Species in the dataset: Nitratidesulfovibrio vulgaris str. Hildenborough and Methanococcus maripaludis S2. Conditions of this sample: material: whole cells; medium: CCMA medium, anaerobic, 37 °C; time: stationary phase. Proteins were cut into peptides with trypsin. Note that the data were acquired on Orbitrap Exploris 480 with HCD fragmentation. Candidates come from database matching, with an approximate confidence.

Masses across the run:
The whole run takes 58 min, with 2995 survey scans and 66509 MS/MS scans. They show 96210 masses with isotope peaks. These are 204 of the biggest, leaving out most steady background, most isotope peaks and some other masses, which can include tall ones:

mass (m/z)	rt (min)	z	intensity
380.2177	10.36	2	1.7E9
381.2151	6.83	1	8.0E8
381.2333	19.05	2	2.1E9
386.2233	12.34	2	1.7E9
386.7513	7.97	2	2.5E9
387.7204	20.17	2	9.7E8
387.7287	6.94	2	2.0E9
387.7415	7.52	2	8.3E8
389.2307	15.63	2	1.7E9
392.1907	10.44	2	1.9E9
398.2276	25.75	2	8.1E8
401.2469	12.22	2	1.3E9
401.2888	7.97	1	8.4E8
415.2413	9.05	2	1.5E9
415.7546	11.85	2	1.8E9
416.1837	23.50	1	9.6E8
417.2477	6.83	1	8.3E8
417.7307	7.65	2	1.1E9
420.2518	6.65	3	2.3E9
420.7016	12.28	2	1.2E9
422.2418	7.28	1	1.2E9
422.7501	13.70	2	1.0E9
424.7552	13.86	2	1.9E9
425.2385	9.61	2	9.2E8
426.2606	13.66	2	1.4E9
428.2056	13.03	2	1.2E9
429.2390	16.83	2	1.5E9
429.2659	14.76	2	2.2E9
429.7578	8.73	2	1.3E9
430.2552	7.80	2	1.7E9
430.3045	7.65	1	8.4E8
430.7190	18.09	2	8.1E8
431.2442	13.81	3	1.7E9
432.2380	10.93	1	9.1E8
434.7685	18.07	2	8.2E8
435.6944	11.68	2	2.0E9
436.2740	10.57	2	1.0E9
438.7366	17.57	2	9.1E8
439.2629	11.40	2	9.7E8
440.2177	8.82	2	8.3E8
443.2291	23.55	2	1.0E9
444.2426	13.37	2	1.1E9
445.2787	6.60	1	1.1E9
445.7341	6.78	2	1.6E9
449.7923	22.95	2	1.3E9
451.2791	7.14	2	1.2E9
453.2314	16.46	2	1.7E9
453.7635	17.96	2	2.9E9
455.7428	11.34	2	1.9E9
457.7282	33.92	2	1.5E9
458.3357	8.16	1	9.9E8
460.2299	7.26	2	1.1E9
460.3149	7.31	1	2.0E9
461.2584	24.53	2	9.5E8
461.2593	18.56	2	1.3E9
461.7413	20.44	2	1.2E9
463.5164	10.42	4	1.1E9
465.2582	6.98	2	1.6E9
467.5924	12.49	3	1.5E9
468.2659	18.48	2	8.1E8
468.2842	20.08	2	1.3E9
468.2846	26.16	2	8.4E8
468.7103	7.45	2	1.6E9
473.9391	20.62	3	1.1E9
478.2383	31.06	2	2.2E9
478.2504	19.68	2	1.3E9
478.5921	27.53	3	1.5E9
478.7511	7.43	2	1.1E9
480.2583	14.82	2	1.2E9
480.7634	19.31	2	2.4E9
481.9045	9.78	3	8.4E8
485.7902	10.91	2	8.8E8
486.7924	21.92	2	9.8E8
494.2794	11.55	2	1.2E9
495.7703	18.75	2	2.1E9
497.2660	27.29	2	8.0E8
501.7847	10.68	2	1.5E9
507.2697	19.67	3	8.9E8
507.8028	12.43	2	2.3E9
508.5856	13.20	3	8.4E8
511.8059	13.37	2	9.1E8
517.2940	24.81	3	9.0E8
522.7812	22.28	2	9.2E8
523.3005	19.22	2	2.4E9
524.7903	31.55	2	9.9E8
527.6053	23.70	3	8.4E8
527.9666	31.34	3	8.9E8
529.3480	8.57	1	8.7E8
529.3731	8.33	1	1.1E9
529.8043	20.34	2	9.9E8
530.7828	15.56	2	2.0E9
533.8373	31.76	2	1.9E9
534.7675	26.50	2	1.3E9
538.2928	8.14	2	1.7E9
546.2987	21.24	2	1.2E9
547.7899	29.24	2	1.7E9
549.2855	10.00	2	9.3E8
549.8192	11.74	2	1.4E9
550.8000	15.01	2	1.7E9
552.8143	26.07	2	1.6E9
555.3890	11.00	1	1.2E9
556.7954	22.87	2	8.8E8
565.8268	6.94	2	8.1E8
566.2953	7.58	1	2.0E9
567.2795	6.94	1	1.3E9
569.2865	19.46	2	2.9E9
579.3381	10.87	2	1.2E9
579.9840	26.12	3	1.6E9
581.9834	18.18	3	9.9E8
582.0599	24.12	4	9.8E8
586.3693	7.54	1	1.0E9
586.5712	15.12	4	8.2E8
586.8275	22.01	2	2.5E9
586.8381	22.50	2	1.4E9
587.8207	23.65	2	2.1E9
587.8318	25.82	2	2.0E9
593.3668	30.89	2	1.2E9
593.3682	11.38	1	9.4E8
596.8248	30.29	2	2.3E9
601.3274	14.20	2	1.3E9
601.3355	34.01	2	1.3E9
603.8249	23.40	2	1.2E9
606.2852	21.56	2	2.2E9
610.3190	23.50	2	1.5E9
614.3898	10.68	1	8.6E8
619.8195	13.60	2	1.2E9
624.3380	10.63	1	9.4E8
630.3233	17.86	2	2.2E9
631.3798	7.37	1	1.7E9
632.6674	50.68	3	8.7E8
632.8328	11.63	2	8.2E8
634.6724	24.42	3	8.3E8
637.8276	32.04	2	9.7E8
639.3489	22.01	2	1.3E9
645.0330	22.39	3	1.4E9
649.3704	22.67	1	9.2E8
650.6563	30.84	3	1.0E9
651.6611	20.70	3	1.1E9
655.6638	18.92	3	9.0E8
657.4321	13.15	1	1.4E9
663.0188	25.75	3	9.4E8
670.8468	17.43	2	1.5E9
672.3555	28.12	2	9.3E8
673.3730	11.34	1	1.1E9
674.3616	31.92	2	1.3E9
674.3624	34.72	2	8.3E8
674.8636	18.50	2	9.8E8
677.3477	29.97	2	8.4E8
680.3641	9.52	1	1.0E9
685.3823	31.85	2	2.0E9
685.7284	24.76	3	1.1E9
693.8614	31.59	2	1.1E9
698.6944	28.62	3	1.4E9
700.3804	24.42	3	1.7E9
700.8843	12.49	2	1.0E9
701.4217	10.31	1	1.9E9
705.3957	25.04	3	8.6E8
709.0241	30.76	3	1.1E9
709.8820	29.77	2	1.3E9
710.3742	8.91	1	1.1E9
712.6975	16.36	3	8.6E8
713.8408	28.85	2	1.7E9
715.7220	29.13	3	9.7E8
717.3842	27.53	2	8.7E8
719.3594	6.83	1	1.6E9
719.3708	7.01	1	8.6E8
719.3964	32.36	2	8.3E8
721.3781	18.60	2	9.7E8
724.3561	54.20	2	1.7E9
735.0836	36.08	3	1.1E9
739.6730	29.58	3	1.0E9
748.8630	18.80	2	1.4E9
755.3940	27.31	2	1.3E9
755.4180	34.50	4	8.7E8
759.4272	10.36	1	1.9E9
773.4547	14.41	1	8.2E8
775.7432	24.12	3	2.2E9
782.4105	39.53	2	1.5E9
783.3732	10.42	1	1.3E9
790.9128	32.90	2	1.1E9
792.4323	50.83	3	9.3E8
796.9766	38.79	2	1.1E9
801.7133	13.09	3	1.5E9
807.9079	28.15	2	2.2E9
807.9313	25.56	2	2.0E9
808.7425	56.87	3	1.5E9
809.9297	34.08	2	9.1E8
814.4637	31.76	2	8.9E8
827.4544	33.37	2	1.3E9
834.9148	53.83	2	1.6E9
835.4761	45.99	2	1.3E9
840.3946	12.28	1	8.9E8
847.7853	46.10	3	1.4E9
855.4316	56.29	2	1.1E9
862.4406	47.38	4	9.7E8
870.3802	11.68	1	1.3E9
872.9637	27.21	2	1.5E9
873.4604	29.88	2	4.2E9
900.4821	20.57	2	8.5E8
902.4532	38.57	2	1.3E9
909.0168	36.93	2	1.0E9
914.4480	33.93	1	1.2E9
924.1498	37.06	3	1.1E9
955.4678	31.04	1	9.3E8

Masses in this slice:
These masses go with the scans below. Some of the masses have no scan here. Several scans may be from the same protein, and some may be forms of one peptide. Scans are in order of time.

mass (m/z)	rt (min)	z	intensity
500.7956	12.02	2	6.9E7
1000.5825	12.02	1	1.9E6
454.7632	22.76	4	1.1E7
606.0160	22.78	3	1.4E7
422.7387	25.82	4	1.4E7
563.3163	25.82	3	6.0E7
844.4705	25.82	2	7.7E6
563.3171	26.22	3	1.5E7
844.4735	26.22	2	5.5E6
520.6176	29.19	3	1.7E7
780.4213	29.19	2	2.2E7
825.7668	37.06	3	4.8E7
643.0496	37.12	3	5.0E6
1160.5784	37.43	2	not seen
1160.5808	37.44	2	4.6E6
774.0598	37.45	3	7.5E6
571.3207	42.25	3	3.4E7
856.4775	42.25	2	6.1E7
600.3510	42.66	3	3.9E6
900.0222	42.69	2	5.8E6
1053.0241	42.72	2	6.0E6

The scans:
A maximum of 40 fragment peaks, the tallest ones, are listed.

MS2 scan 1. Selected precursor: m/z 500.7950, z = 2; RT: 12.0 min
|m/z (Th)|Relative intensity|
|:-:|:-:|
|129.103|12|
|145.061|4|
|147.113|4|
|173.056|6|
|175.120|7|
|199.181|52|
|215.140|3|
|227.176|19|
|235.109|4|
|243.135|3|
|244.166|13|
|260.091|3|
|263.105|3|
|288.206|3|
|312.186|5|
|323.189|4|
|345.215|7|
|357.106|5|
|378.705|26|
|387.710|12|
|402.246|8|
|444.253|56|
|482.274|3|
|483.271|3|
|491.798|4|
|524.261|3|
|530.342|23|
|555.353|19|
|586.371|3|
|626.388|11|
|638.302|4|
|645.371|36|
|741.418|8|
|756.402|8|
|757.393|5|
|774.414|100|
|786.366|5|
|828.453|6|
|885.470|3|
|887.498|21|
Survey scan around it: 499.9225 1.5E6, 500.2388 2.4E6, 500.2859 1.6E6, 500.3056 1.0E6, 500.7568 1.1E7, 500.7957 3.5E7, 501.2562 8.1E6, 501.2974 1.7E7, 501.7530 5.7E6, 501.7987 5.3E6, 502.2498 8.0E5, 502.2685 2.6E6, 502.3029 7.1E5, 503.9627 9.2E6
Annotated peaks:
175.12	y1
199.18	a2
215.14	int LE-28
227.18	b2
243.14	int LE
288.21	y2
323.19	y5^2+
378.71	y6-18^2+
387.71	y6^2+
402.25	y3
444.25	y7^2+
530.34	y4
645.37	y5
756.40	y6-18
757.39	y6-17
774.41	y6
887.50	y7
Match: LLEDKNLR
P(correct): 0.95
Other contenders: -
From: Cysteine--tRNA ligase (cysS, Q72BQ5, Nitratidesulfovibrio vulgaris)

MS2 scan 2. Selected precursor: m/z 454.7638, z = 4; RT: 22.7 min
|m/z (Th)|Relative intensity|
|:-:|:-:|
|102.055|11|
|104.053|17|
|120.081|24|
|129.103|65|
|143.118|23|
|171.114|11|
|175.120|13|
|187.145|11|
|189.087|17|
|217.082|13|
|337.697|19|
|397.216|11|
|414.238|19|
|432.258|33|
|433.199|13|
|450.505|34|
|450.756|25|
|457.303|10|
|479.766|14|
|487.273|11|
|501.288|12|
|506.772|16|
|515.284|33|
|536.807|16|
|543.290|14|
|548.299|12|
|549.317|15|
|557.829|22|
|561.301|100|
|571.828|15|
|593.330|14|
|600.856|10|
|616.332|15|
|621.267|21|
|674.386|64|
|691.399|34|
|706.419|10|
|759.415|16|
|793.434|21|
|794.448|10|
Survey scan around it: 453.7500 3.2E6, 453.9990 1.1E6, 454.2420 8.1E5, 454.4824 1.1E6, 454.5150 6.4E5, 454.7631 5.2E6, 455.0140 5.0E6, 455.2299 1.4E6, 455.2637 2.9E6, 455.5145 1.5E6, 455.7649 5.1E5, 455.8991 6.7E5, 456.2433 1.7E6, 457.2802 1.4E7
Annotated peaks:
102.06	immonium E
129.10	y1-18
143.12	int GI-28
171.11	int GI
189.09	int DT-28
217.08	int DT
337.70	y5^2+
414.24	b4
432.26	y3
450.51	precursor-17^4+
450.76	precursor-17^4+ M+1
479.77	b9^2+
487.27	y8^2+
506.77	b10-17^2+
515.28	b5
536.81	y9^2+
543.29	y4-18
561.30	y4
571.83	b11^2+
600.86	y10^2+
616.33	b6
674.39	y5
759.42	y13^2+
Match: KGIDTTKVDALLEERK
P(correct): 0.99
Other contenders: -
From: Cysteine--tRNA ligase (cysS, Q72BQ5, Nitratidesulfovibrio vulgaris)

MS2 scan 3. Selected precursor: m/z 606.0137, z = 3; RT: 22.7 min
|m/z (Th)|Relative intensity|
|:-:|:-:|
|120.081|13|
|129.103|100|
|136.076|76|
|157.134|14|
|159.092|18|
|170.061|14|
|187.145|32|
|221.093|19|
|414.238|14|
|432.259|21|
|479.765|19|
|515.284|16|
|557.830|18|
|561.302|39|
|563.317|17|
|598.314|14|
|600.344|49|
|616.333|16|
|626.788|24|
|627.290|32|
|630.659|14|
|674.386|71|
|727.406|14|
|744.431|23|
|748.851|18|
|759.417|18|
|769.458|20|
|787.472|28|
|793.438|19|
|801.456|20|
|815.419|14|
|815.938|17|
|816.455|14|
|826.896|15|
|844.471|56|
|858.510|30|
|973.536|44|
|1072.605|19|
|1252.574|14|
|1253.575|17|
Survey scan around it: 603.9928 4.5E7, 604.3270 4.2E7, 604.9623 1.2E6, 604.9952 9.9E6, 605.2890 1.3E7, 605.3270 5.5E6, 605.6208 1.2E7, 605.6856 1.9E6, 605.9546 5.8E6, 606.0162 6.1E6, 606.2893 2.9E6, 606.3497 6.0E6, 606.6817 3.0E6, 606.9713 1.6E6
The same neutral mass as scan 2, in a different charge state and at about the same time. Recurring here: that scan's b4, b5, b6, b9^2+, y3, y4, y5 and y13^2+.
Annotated peaks:
129.10	y1-18
414.24	b4
432.26	y3
479.77	b9^2+
515.28	b5
561.30	y4
563.32	b11-17^2+
600.34	precursor-17^3+
616.33	b6
674.39	y5
727.41	b7-17
744.43	b7
759.42	y13^2+
769.46	y6-18
787.47	y6
844.47	y15^2+
858.51	y7
973.54	y8
1072.61	y9
Match: KGIDTTKVDALLEERK
P(correct): 0.99
Other contenders: -
From: Cysteine--tRNA ligase (cysS, Q72BQ5, Nitratidesulfovibrio vulgaris)

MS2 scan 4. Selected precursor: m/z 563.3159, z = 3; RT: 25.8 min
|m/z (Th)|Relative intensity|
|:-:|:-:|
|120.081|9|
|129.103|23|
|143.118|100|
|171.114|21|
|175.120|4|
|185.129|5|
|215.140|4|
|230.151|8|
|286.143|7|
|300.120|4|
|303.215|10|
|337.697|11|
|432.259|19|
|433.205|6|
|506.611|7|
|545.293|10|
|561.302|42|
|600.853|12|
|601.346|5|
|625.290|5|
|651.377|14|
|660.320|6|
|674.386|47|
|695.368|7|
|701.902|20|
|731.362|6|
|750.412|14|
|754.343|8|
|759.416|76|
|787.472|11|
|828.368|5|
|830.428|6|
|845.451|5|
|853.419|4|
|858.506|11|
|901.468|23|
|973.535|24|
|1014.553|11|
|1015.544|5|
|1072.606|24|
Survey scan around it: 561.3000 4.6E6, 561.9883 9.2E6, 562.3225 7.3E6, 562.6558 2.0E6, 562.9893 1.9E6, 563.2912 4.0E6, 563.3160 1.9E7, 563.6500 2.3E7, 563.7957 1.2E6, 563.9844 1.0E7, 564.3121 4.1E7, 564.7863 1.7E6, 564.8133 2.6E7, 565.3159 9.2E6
Relative to scan 3, the neutral mass is about 128.09 Da lighter. Recurring here: that scan's y3, y4, y5, y6, y7, y8, y9 and y13^2+. Shifted by that mass: scan 3's b4 to 286.14 (b3 here).
Annotated peaks:
129.10	y1-18
143.12	a2
171.11	b2
185.13	int AL
230.15	int TK
286.14	b3
303.22	y2
337.70	y5^2+
432.26	y3
506.61	y13^3+
561.30	y4
600.85	y10^2+
651.38	y11^2+
674.39	y5
701.90	y12^2+
750.41	y13-18^2+
759.42	y13^2+
787.47	y6
830.43	b8
858.51	y7
901.47	b9
973.54	y8
1014.55	b10
1072.61	y9
Match: GIDTTKVDALLEERK
P(correct): 0.99
Other contenders: -
From: Cysteine--tRNA ligase (cysS, Q72BQ5, Nitratidesulfovibrio vulgaris)

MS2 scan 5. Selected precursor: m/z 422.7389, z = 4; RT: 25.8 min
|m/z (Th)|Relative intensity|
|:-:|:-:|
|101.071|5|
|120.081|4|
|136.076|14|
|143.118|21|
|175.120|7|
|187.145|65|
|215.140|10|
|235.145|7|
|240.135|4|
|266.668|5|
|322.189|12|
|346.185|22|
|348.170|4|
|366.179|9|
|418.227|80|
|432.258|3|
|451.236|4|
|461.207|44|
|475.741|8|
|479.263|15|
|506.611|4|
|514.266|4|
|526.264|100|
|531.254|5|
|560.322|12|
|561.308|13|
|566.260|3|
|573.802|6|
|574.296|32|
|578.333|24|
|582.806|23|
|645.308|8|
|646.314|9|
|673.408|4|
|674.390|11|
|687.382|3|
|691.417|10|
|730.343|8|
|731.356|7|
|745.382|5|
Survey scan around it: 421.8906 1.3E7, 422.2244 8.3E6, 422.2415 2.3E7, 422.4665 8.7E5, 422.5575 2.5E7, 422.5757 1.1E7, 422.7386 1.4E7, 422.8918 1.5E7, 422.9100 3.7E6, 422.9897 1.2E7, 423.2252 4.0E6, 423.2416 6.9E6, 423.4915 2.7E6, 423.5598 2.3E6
Same neutral mass as scan 4, at another charge and at about the same time. The peaks in common include scan 4's y3, y4, y5 and y13^3+.
Annotated peaks:
143.12	a2
432.26	y3
451.24	b9^2+
506.61	y13^3+
561.31	y4
674.39	y5
Match: GIDTTKVDALLEERK
P(correct): 0.90
Other contenders: -
From: Cysteine--tRNA ligase (cysS, Q72BQ5, Nitratidesulfovibrio vulgaris)
Another precursor seems to contribute: EVHLVILDNGR, charge 3, m/z 422.24; its peaks: y1 175.12, y3 346.19, b3 366.18, b4 479.26, y5 574.30, b5 578.33, y6 687.38, b6 691.42

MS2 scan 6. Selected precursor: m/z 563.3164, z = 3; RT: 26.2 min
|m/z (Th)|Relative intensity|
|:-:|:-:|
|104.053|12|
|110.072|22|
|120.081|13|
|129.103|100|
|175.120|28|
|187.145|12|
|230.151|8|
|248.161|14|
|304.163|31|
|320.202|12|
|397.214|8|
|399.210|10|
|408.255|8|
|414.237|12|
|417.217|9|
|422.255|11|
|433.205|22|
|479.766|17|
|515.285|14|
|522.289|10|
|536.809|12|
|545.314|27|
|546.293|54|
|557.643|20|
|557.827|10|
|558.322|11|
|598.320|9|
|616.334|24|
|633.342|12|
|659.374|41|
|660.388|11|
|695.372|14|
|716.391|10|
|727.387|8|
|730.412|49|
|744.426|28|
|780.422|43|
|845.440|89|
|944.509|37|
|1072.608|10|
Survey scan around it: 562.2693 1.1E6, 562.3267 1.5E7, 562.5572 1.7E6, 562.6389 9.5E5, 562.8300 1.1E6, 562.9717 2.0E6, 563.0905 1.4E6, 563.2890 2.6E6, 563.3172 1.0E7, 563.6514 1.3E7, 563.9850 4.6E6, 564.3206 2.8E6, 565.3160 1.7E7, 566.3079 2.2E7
Compared with scan 3, the neutral mass is about 128.09 Da lighter. Recurring here: that scan's b4, b5, b6, b7 and b9^2+. Shifted by that mass: that scan's y3 to 304.16 (y2 here), y4 to 433.21 (y3 here), y5 to 546.29 (y4 here), y6 to 659.37 (y5 here), y7 to 730.41 (y6 here).
Annotated peaks:
175.12	y1
230.15	int TK
304.16	y2
397.21	b4-17
414.24	b4
422.26	b8^2+
433.21	y3
479.77	b9^2+
515.29	b5
536.81	y9^2+
546.29	y4
557.64	precursor-17^3+
598.32	b6-18
616.33	b6
659.37	y5
695.37	y12^2+
730.41	y6
744.43	b7
780.42	y14^2+
845.44	y7
944.51	y8
1072.61	y9
Match: KGIDTTKVDALLEER
P(correct): 0.99
Other contenders: -
From: Cysteine--tRNA ligase (cysS, Q72BQ5, Nitratidesulfovibrio vulgaris)

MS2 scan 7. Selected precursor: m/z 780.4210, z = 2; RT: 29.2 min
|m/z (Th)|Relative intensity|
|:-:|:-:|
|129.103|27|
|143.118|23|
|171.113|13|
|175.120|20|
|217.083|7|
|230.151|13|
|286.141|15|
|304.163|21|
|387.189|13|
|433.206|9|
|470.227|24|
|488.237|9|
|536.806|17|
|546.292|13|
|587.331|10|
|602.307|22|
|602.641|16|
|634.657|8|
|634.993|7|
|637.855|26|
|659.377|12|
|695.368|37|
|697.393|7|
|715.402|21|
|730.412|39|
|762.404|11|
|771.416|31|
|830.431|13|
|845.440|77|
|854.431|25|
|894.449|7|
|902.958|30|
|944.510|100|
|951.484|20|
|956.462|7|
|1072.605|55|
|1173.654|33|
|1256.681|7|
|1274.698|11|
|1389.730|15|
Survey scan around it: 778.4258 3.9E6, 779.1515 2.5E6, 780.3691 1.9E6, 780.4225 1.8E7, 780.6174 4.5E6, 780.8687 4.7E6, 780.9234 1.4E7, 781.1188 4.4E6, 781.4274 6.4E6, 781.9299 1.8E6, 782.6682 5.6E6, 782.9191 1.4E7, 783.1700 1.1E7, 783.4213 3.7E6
Against scan 4, this peptide measures about 128.10 Da lighter. Recurring here: scan 4's b2, b3 and b8. Shifted by that mass: scan 4's y2 to 175.12 (y1 here), y3 to 304.16 (y2 here), y4 to 433.21 (y3 here), y5 to 546.29 (y4 here), y6 to 659.38 (y5 here).
Annotated peaks:
143.12	a2
171.11	b2
175.12	y1
217.08	int DT
230.15	int TK
286.14	b3
304.16	y2
387.19	b4
433.21	y3
470.23	b5-18
488.24	b5
536.81	y9^2+
546.29	y4
587.33	y10^2+
637.86	y11^2+
659.38	y5
695.37	y12^2+
697.39	b7-18
715.40	b7
730.41	y6
771.42	precursor-18^2+
830.43	b8
845.44	y7
944.51	y8
1072.61	y9
1173.65	y10
1256.68	b12
1274.70	y11
1389.73	y12
Match: GIDTTKVDALLEER
P(correct): 0.99
Other contenders: -
From: Cysteine--tRNA ligase (cysS, Q72BQ5, Nitratidesulfovibrio vulgaris)

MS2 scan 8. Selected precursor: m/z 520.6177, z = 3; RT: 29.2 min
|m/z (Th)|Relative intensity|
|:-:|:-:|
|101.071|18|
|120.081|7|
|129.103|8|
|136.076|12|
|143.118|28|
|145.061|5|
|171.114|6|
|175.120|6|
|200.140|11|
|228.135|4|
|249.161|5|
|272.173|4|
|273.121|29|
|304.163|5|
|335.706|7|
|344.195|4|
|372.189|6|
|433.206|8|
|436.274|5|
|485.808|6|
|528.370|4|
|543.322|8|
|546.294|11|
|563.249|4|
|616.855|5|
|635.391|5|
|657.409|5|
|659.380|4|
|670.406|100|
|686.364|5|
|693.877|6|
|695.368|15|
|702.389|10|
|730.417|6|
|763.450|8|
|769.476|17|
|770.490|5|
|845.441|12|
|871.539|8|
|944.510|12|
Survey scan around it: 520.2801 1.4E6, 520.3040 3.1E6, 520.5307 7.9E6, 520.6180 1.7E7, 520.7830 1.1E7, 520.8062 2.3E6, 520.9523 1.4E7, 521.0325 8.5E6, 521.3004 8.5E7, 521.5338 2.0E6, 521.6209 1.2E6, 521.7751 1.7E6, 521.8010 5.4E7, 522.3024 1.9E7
Same neutral mass as scan 7, at another charge and at about the same time. Recurring here: that scan's y2, y3, y4, y5, y6, y7, y8 and y12^2+.
Annotated peaks:
143.12	a2
171.11	b2
175.12	y1
304.16	y2
433.21	y3
546.29	y4
659.38	y5
686.36	y12-18^2+
695.37	y12^2+
730.42	y6
845.44	y7
944.51	y8
Match: GIDTTKVDALLEER
P(correct): 0.99
Other contenders: -
From: Cysteine--tRNA ligase (cysS, Q72BQ5, Nitratidesulfovibrio vulgaris)
Another precursor seems to contribute: NIDGYIGNFDVTLEKKPR, charge 4, m/z 520.53; its peaks: b2 228.14, y2 272.17, b5 563.25, y5 657.41, y6 770.49, y7 871.54

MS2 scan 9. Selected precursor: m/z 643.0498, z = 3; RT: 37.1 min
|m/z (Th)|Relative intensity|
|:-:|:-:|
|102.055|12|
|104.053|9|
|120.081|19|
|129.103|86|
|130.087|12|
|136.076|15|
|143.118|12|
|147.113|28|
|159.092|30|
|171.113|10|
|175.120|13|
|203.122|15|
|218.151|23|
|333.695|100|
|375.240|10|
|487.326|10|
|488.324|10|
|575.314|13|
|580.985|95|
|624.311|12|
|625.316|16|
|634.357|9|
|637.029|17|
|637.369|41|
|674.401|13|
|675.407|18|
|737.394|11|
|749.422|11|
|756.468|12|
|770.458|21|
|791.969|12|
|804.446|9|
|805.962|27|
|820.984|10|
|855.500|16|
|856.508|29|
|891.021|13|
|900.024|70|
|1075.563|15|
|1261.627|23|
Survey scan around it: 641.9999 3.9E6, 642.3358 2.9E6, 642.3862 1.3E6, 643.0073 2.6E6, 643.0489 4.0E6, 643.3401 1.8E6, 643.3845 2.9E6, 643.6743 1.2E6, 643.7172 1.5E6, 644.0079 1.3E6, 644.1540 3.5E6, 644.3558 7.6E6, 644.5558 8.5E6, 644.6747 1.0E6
Annotated peaks:
102.06	immonium E
129.10	y1-18
130.09	y1-17
147.11	y1
218.15	y2
487.33	y5
637.37	precursor-17^3+
749.42	b14^2+
756.47	y14^2+
805.96	b15^2+
820.98	y15^2+
855.50	b16^2+
856.51	y16^2+
891.02	b17^2+
900.02	y17^2+
Match: KSAETLALLERLDGLVAK
P(correct): 0.99
Other contenders: -
From: Cysteine--tRNA ligase (cysS, Q72BQ5, Nitratidesulfovibrio vulgaris)

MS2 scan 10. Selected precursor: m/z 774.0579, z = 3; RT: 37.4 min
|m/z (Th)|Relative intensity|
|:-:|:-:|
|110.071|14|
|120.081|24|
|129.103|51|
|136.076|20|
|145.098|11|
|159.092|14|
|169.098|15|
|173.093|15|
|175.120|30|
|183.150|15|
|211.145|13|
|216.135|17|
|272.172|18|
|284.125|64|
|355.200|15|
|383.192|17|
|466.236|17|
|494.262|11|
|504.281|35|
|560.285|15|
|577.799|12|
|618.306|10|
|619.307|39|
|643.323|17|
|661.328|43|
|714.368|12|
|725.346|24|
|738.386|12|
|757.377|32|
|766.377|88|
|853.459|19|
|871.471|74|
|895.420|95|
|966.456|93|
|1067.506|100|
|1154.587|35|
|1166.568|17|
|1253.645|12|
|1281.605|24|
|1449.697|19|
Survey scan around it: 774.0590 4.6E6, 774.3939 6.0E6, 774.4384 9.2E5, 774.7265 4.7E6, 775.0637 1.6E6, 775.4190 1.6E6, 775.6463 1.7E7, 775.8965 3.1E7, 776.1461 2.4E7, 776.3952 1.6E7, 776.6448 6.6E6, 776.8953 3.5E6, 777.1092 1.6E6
Annotated peaks:
120.08	immonium F
145.10	int AT-28
159.09	immonium W
169.10	int PA
173.09	int AT
175.12	y1
183.15	int PL-28
211.15	int PL
216.14	b2
284.13	int PAD
383.19	int PADV
494.26	int PLPAD
504.28	y4
560.29	b5
577.80	b11^2+
619.31	y5
643.32	b6-18
661.33	b6
725.35	y13^2+
766.38	y6
853.46	b8-18
871.47	b8
895.42	y7
966.46	y8
1067.51	y9
1154.59	b11
1166.57	y10
1253.65	b12
1281.61	y11
1449.70	y13
Match: SKWSATPLPADVTAEFDTLDR
P(correct): 0.99
Other contenders: -
From: Cysteine--tRNA ligase (cysS, Q72BQ5, Nitratidesulfovibrio vulgaris)

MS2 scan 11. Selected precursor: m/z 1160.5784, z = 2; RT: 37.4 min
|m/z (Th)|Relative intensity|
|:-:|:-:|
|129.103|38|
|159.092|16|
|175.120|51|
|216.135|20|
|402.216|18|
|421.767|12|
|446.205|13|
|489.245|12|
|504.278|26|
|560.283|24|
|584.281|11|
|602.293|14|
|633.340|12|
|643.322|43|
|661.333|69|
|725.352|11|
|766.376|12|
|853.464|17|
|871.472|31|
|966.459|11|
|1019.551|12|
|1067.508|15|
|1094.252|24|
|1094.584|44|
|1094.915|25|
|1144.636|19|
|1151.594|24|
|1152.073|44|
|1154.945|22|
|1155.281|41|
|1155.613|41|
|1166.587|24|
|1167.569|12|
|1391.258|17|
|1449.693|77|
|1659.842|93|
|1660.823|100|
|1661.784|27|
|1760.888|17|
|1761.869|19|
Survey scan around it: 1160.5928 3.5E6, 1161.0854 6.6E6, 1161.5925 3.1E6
The same neutral mass as scan 10, at another charge and at about the same time. Recurring here: scan 10's y1, y4, y6, y8, y9, y10, y13 and y13^2+.
Annotated peaks:
159.09	immonium W
175.12	y1
216.14	b2
402.22	b3
446.21	int WSAT
489.25	b4
504.28	y4
560.28	b5
633.34	a6
643.32	b6-18
661.33	b6
725.35	y13^2+
766.38	y6
853.46	b8-18
871.47	b8
966.46	y8
1067.51	y9
1152.07	precursor-17^2+
1166.59	y10
1449.69	y13
1659.84	y15
1760.89	y16
Match: SKWSATPLPADVTAEFDTLDR
P(correct): 0.99
Other contenders: -
From: Cysteine--tRNA ligase (cysS, Q72BQ5, Nitratidesulfovibrio vulgaris)

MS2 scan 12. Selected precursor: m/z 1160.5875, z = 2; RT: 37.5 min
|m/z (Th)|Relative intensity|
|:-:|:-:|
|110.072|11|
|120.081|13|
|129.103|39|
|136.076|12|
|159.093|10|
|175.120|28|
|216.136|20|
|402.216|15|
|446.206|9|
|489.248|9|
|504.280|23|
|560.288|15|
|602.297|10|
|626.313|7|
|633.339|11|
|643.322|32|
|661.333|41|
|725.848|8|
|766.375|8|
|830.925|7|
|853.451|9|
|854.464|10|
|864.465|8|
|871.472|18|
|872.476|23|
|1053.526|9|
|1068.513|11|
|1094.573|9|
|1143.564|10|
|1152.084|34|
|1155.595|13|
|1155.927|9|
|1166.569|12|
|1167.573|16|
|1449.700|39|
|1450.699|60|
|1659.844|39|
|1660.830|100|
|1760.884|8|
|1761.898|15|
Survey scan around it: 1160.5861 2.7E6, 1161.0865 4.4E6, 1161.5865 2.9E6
Same neutral mass as scan 10, at another charge and at about the same time. Recurring here: scan 10's b5, b6, b8, y1, y4, y6, y10 and y13.
Annotated peaks:
120.08	immonium F
159.09	immonium W
175.12	y1
216.14	b2
402.22	b3
446.21	int WSAT
489.25	b4
504.28	y4
560.29	b5
633.34	a6
643.32	b6-18
661.33	b6
766.38	y6
853.45	b8-18
871.47	b8
1152.08	precursor-17^2+
1166.57	y10
1167.57	y10 M+1
1449.70	y13
1450.70	y13 M+1
1659.84	y15
1760.88	y16
1761.90	y16 M+1
Match: SKWSATPLPADVTAEFDTLDR
P(correct): 0.99
Other contenders: -
From: Cysteine--tRNA ligase (cysS, Q72BQ5, Nitratidesulfovibrio vulgaris)

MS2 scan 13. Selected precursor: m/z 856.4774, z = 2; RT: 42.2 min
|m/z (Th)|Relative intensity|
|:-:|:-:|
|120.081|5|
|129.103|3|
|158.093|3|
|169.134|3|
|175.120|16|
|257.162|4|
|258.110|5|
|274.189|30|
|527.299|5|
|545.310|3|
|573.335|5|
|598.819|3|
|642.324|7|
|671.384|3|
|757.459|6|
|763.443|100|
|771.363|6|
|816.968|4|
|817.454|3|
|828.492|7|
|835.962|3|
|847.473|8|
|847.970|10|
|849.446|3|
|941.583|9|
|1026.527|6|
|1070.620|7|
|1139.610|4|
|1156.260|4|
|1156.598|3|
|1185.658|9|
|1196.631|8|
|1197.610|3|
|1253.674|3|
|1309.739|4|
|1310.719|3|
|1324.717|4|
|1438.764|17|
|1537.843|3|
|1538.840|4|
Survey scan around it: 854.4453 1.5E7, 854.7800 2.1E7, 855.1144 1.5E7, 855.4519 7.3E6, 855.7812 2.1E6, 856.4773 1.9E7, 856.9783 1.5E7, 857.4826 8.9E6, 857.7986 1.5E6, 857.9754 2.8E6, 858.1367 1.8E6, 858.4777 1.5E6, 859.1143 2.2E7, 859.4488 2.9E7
Annotated peaks:
158.09	y1-17
175.12	y1
257.16	y2-17
258.11	b3
274.19	y2
527.30	b5
573.34	y5
598.82	b12^2+
642.32	b6
671.38	y12^2+
757.46	y7
763.44	y14^2+
771.36	b7
828.49	y8
847.47	precursor-18^2+
847.97	precursor-17^2+
941.58	y9
1026.53	b10
1070.62	y10
1139.61	b11
1185.66	y11
1196.63	b12
1324.72	y12-17
1438.76	b14
1537.84	b15
1538.84	b15 M+1
Match: ADAIRDELAALGIEVR
P(correct): 0.99
Other contenders: -
From: Cysteine--tRNA ligase (cysS, Q72BQ5, Nitratidesulfovibrio vulgaris)

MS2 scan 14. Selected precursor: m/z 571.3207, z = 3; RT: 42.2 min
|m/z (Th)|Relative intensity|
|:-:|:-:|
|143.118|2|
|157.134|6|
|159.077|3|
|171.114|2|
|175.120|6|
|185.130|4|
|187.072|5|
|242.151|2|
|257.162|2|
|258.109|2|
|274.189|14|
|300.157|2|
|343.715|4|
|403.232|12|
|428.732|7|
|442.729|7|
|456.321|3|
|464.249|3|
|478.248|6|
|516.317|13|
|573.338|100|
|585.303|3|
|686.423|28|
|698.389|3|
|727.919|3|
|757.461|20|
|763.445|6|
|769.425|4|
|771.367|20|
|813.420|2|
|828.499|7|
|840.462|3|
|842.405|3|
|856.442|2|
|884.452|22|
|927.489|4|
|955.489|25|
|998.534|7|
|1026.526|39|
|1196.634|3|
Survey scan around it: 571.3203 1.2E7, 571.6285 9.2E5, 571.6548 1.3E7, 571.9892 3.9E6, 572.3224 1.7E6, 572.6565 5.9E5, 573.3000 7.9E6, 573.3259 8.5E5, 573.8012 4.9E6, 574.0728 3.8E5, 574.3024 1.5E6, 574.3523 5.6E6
Same neutral mass as scan 13, in a different charge state and at about the same time. Shared peaks include scan 13's b10, b12, y1, y2, y5, y7, y8 and y14^2+.
Annotated peaks:
143.12	int LG-28
157.13	int AI-28
159.08	a2
171.11	int LG
175.12	y1
185.13	int AI
187.07	b2
242.15	int ALG
257.16	y2-17
258.11	b3
274.19	y2
300.16	int DAI
343.72	y6^2+
403.23	y3
442.73	b8^2+
478.25	b9^2+
516.32	y4
573.34	y5
686.42	y6
727.92	y13^2+
757.46	y7
763.45	y14^2+
769.43	b15^2+
771.37	b7
828.50	y8
884.45	b8
927.49	a9
955.49	b9
998.53	a10
1026.53	b10
1196.63	b12
Match: ADAIRDELAALGIEVR
P(correct): 0.99
Other contenders: -
From: Cysteine--tRNA ligase (cysS, Q72BQ5, Nitratidesulfovibrio vulgaris)

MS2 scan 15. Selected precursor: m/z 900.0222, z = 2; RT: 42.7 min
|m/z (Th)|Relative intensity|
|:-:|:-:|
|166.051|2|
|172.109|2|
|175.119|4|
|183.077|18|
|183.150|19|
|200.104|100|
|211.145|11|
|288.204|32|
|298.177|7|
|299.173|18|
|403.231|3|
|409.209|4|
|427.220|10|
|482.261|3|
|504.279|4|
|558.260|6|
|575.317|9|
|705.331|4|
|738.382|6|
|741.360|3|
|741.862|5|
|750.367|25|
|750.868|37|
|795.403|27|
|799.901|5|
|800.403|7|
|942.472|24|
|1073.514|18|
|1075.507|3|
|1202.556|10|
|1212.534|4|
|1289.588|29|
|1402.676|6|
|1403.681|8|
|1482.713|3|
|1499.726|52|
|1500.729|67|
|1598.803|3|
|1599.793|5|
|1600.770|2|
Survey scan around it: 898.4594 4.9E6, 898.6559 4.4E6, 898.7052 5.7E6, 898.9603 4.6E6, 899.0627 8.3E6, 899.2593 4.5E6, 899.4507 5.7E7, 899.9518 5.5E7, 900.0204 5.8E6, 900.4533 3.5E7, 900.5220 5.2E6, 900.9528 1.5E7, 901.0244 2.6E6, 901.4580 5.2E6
Annotated peaks: nothing assigned
Match: SAETLALLERLDGLVAK
P(correct): 0.55
Other contenders: IPRTPEFMRGVINLR (prob. 0.05)
The fragments do not clearly separate these candidates.
From: Cysteine--tRNA ligase (cysS, Q72BQ5, Nitratidesulfovibrio vulgaris), if the peptide is right
Another precursor seems to contribute: AQVPLSEMFGYATDLR, charge 2, m/z 899.45; its peaks: y1 175.12, b2 200.10, y2 288.20, b3 299.17, y3 403.23, y4 504.28, y5 575.32, y6 738.38, y7 795.40, y8 942.47, y9 1073.51, y10 1202.56, y11 1289.59, y12 1402.68, y13 1499.73

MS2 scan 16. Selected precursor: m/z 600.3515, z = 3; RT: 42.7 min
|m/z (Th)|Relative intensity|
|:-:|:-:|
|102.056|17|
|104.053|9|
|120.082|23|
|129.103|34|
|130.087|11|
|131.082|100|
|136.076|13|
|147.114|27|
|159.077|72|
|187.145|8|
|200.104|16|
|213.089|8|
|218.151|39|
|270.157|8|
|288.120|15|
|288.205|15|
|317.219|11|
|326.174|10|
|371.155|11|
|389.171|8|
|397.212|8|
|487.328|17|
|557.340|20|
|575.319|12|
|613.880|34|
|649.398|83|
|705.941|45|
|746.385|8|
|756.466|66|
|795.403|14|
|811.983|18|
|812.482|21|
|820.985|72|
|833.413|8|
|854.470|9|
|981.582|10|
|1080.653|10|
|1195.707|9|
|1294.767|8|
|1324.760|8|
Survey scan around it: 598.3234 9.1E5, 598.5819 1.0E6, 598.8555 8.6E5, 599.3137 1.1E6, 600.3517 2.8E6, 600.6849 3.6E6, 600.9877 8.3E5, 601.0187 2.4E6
Against scan 9, this peptide measures about 128.09 Da lighter. Shared peaks include scan 9's y1, y2, y5, y14^2+ and y15^2+.
Annotated peaks:
102.06	immonium E
129.10	y1-18
130.09	y1-17
131.08	a2
147.11	y1
159.08	b2
218.15	y2
288.12	b3
317.22	y3
371.16	b4-18
389.17	b4
487.33	y5
557.34	y10^2+
613.88	y11^2+
649.40	y12^2+
705.94	y13^2+
756.47	y14^2+
811.98	y15-18^2+
812.48	y15-18^2+ M+1
820.99	y15^2+
Match: SAETLALLERLDGLVAK
P(correct): 0.99
Other contenders: -
From: Cysteine--tRNA ligase (cysS, Q72BQ5, Nitratidesulfovibrio vulgaris)

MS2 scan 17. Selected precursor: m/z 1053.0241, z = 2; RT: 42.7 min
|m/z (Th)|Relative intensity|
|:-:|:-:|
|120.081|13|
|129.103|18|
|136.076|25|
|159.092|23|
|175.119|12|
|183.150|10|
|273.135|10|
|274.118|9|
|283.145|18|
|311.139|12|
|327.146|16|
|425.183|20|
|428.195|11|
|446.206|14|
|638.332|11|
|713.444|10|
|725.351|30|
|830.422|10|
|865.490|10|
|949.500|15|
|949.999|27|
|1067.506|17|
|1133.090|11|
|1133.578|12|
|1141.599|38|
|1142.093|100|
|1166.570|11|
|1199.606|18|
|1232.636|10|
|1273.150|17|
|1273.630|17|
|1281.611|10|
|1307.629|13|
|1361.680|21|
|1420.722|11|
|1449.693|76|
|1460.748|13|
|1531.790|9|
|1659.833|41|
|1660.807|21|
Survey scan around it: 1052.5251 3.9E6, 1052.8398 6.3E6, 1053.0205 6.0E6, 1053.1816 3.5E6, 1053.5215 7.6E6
Compared with scan 11, this peptide measures about 215.11 Da lighter. Recurring here: scan 11's y1, y9, y10, y13, y13^2+ and y15.
Annotated peaks:
120.08	immonium F
159.09	immonium W
175.12	y1
274.12	b2
327.15	b3-18
428.20	b4-18
446.21	b4
638.33	b6-18
725.35	y13^2+
830.42	y15^2+
1067.51	y9
1166.57	y10
1281.61	y11
1449.69	y13
1659.83	y15
Match: WSATPLPADVTAEFDTLDR
P(correct): 0.90
Other contenders: -
From: Cysteine--tRNA ligase (cysS, Q72BQ5, Nitratidesulfovibrio vulgaris)

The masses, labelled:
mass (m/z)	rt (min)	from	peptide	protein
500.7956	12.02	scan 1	LLEDKNLR	cysS
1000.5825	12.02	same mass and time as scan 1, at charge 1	LLEDKNLR	cysS
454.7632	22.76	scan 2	KGIDTTKVDALLEERK	cysS
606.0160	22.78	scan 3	KGIDTTKVDALLEERK	cysS
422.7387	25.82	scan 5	GIDTTKVDALLEERK	cysS
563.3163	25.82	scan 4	GIDTTKVDALLEERK	cysS
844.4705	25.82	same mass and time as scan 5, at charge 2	GIDTTKVDALLEERK	cysS
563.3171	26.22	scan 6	KGIDTTKVDALLEER	cysS
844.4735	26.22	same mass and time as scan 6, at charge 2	KGIDTTKVDALLEER	cysS
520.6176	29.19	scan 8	GIDTTKVDALLEER	cysS
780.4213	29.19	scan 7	GIDTTKVDALLEER	cysS
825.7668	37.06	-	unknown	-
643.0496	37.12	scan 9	KSAETLALLERLDGLVAK	cysS
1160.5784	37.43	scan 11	SKWSATPLPADVTAEFDTLDR	cysS
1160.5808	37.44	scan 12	SKWSATPLPADVTAEFDTLDR	cysS
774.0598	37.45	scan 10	SKWSATPLPADVTAEFDTLDR	cysS
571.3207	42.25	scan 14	ADAIRDELAALGIEVR	cysS
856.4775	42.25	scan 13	ADAIRDELAALGIEVR	cysS
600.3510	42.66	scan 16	SAETLALLERLDGLVAK	cysS
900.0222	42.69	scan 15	SAETLALLERLDGLVAK (uncertain)	cysS, if the peptide is right
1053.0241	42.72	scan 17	WSATPLPADVTAEFDTLDR	cysS

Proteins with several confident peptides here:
- Scans 1, 2, 3, 4, 5, 6, 7, 8, 9, 10, 11, 12, 13, 14, 16 and 17: 10 peptides of Cysteine--tRNA ligase (cysS, Q72BQ5, Nitratidesulfovibrio vulgaris). These scans cover residues 332-352, 381-406, 433-448 and 459-474 of its 485 residues. Scan 15 may belong here too.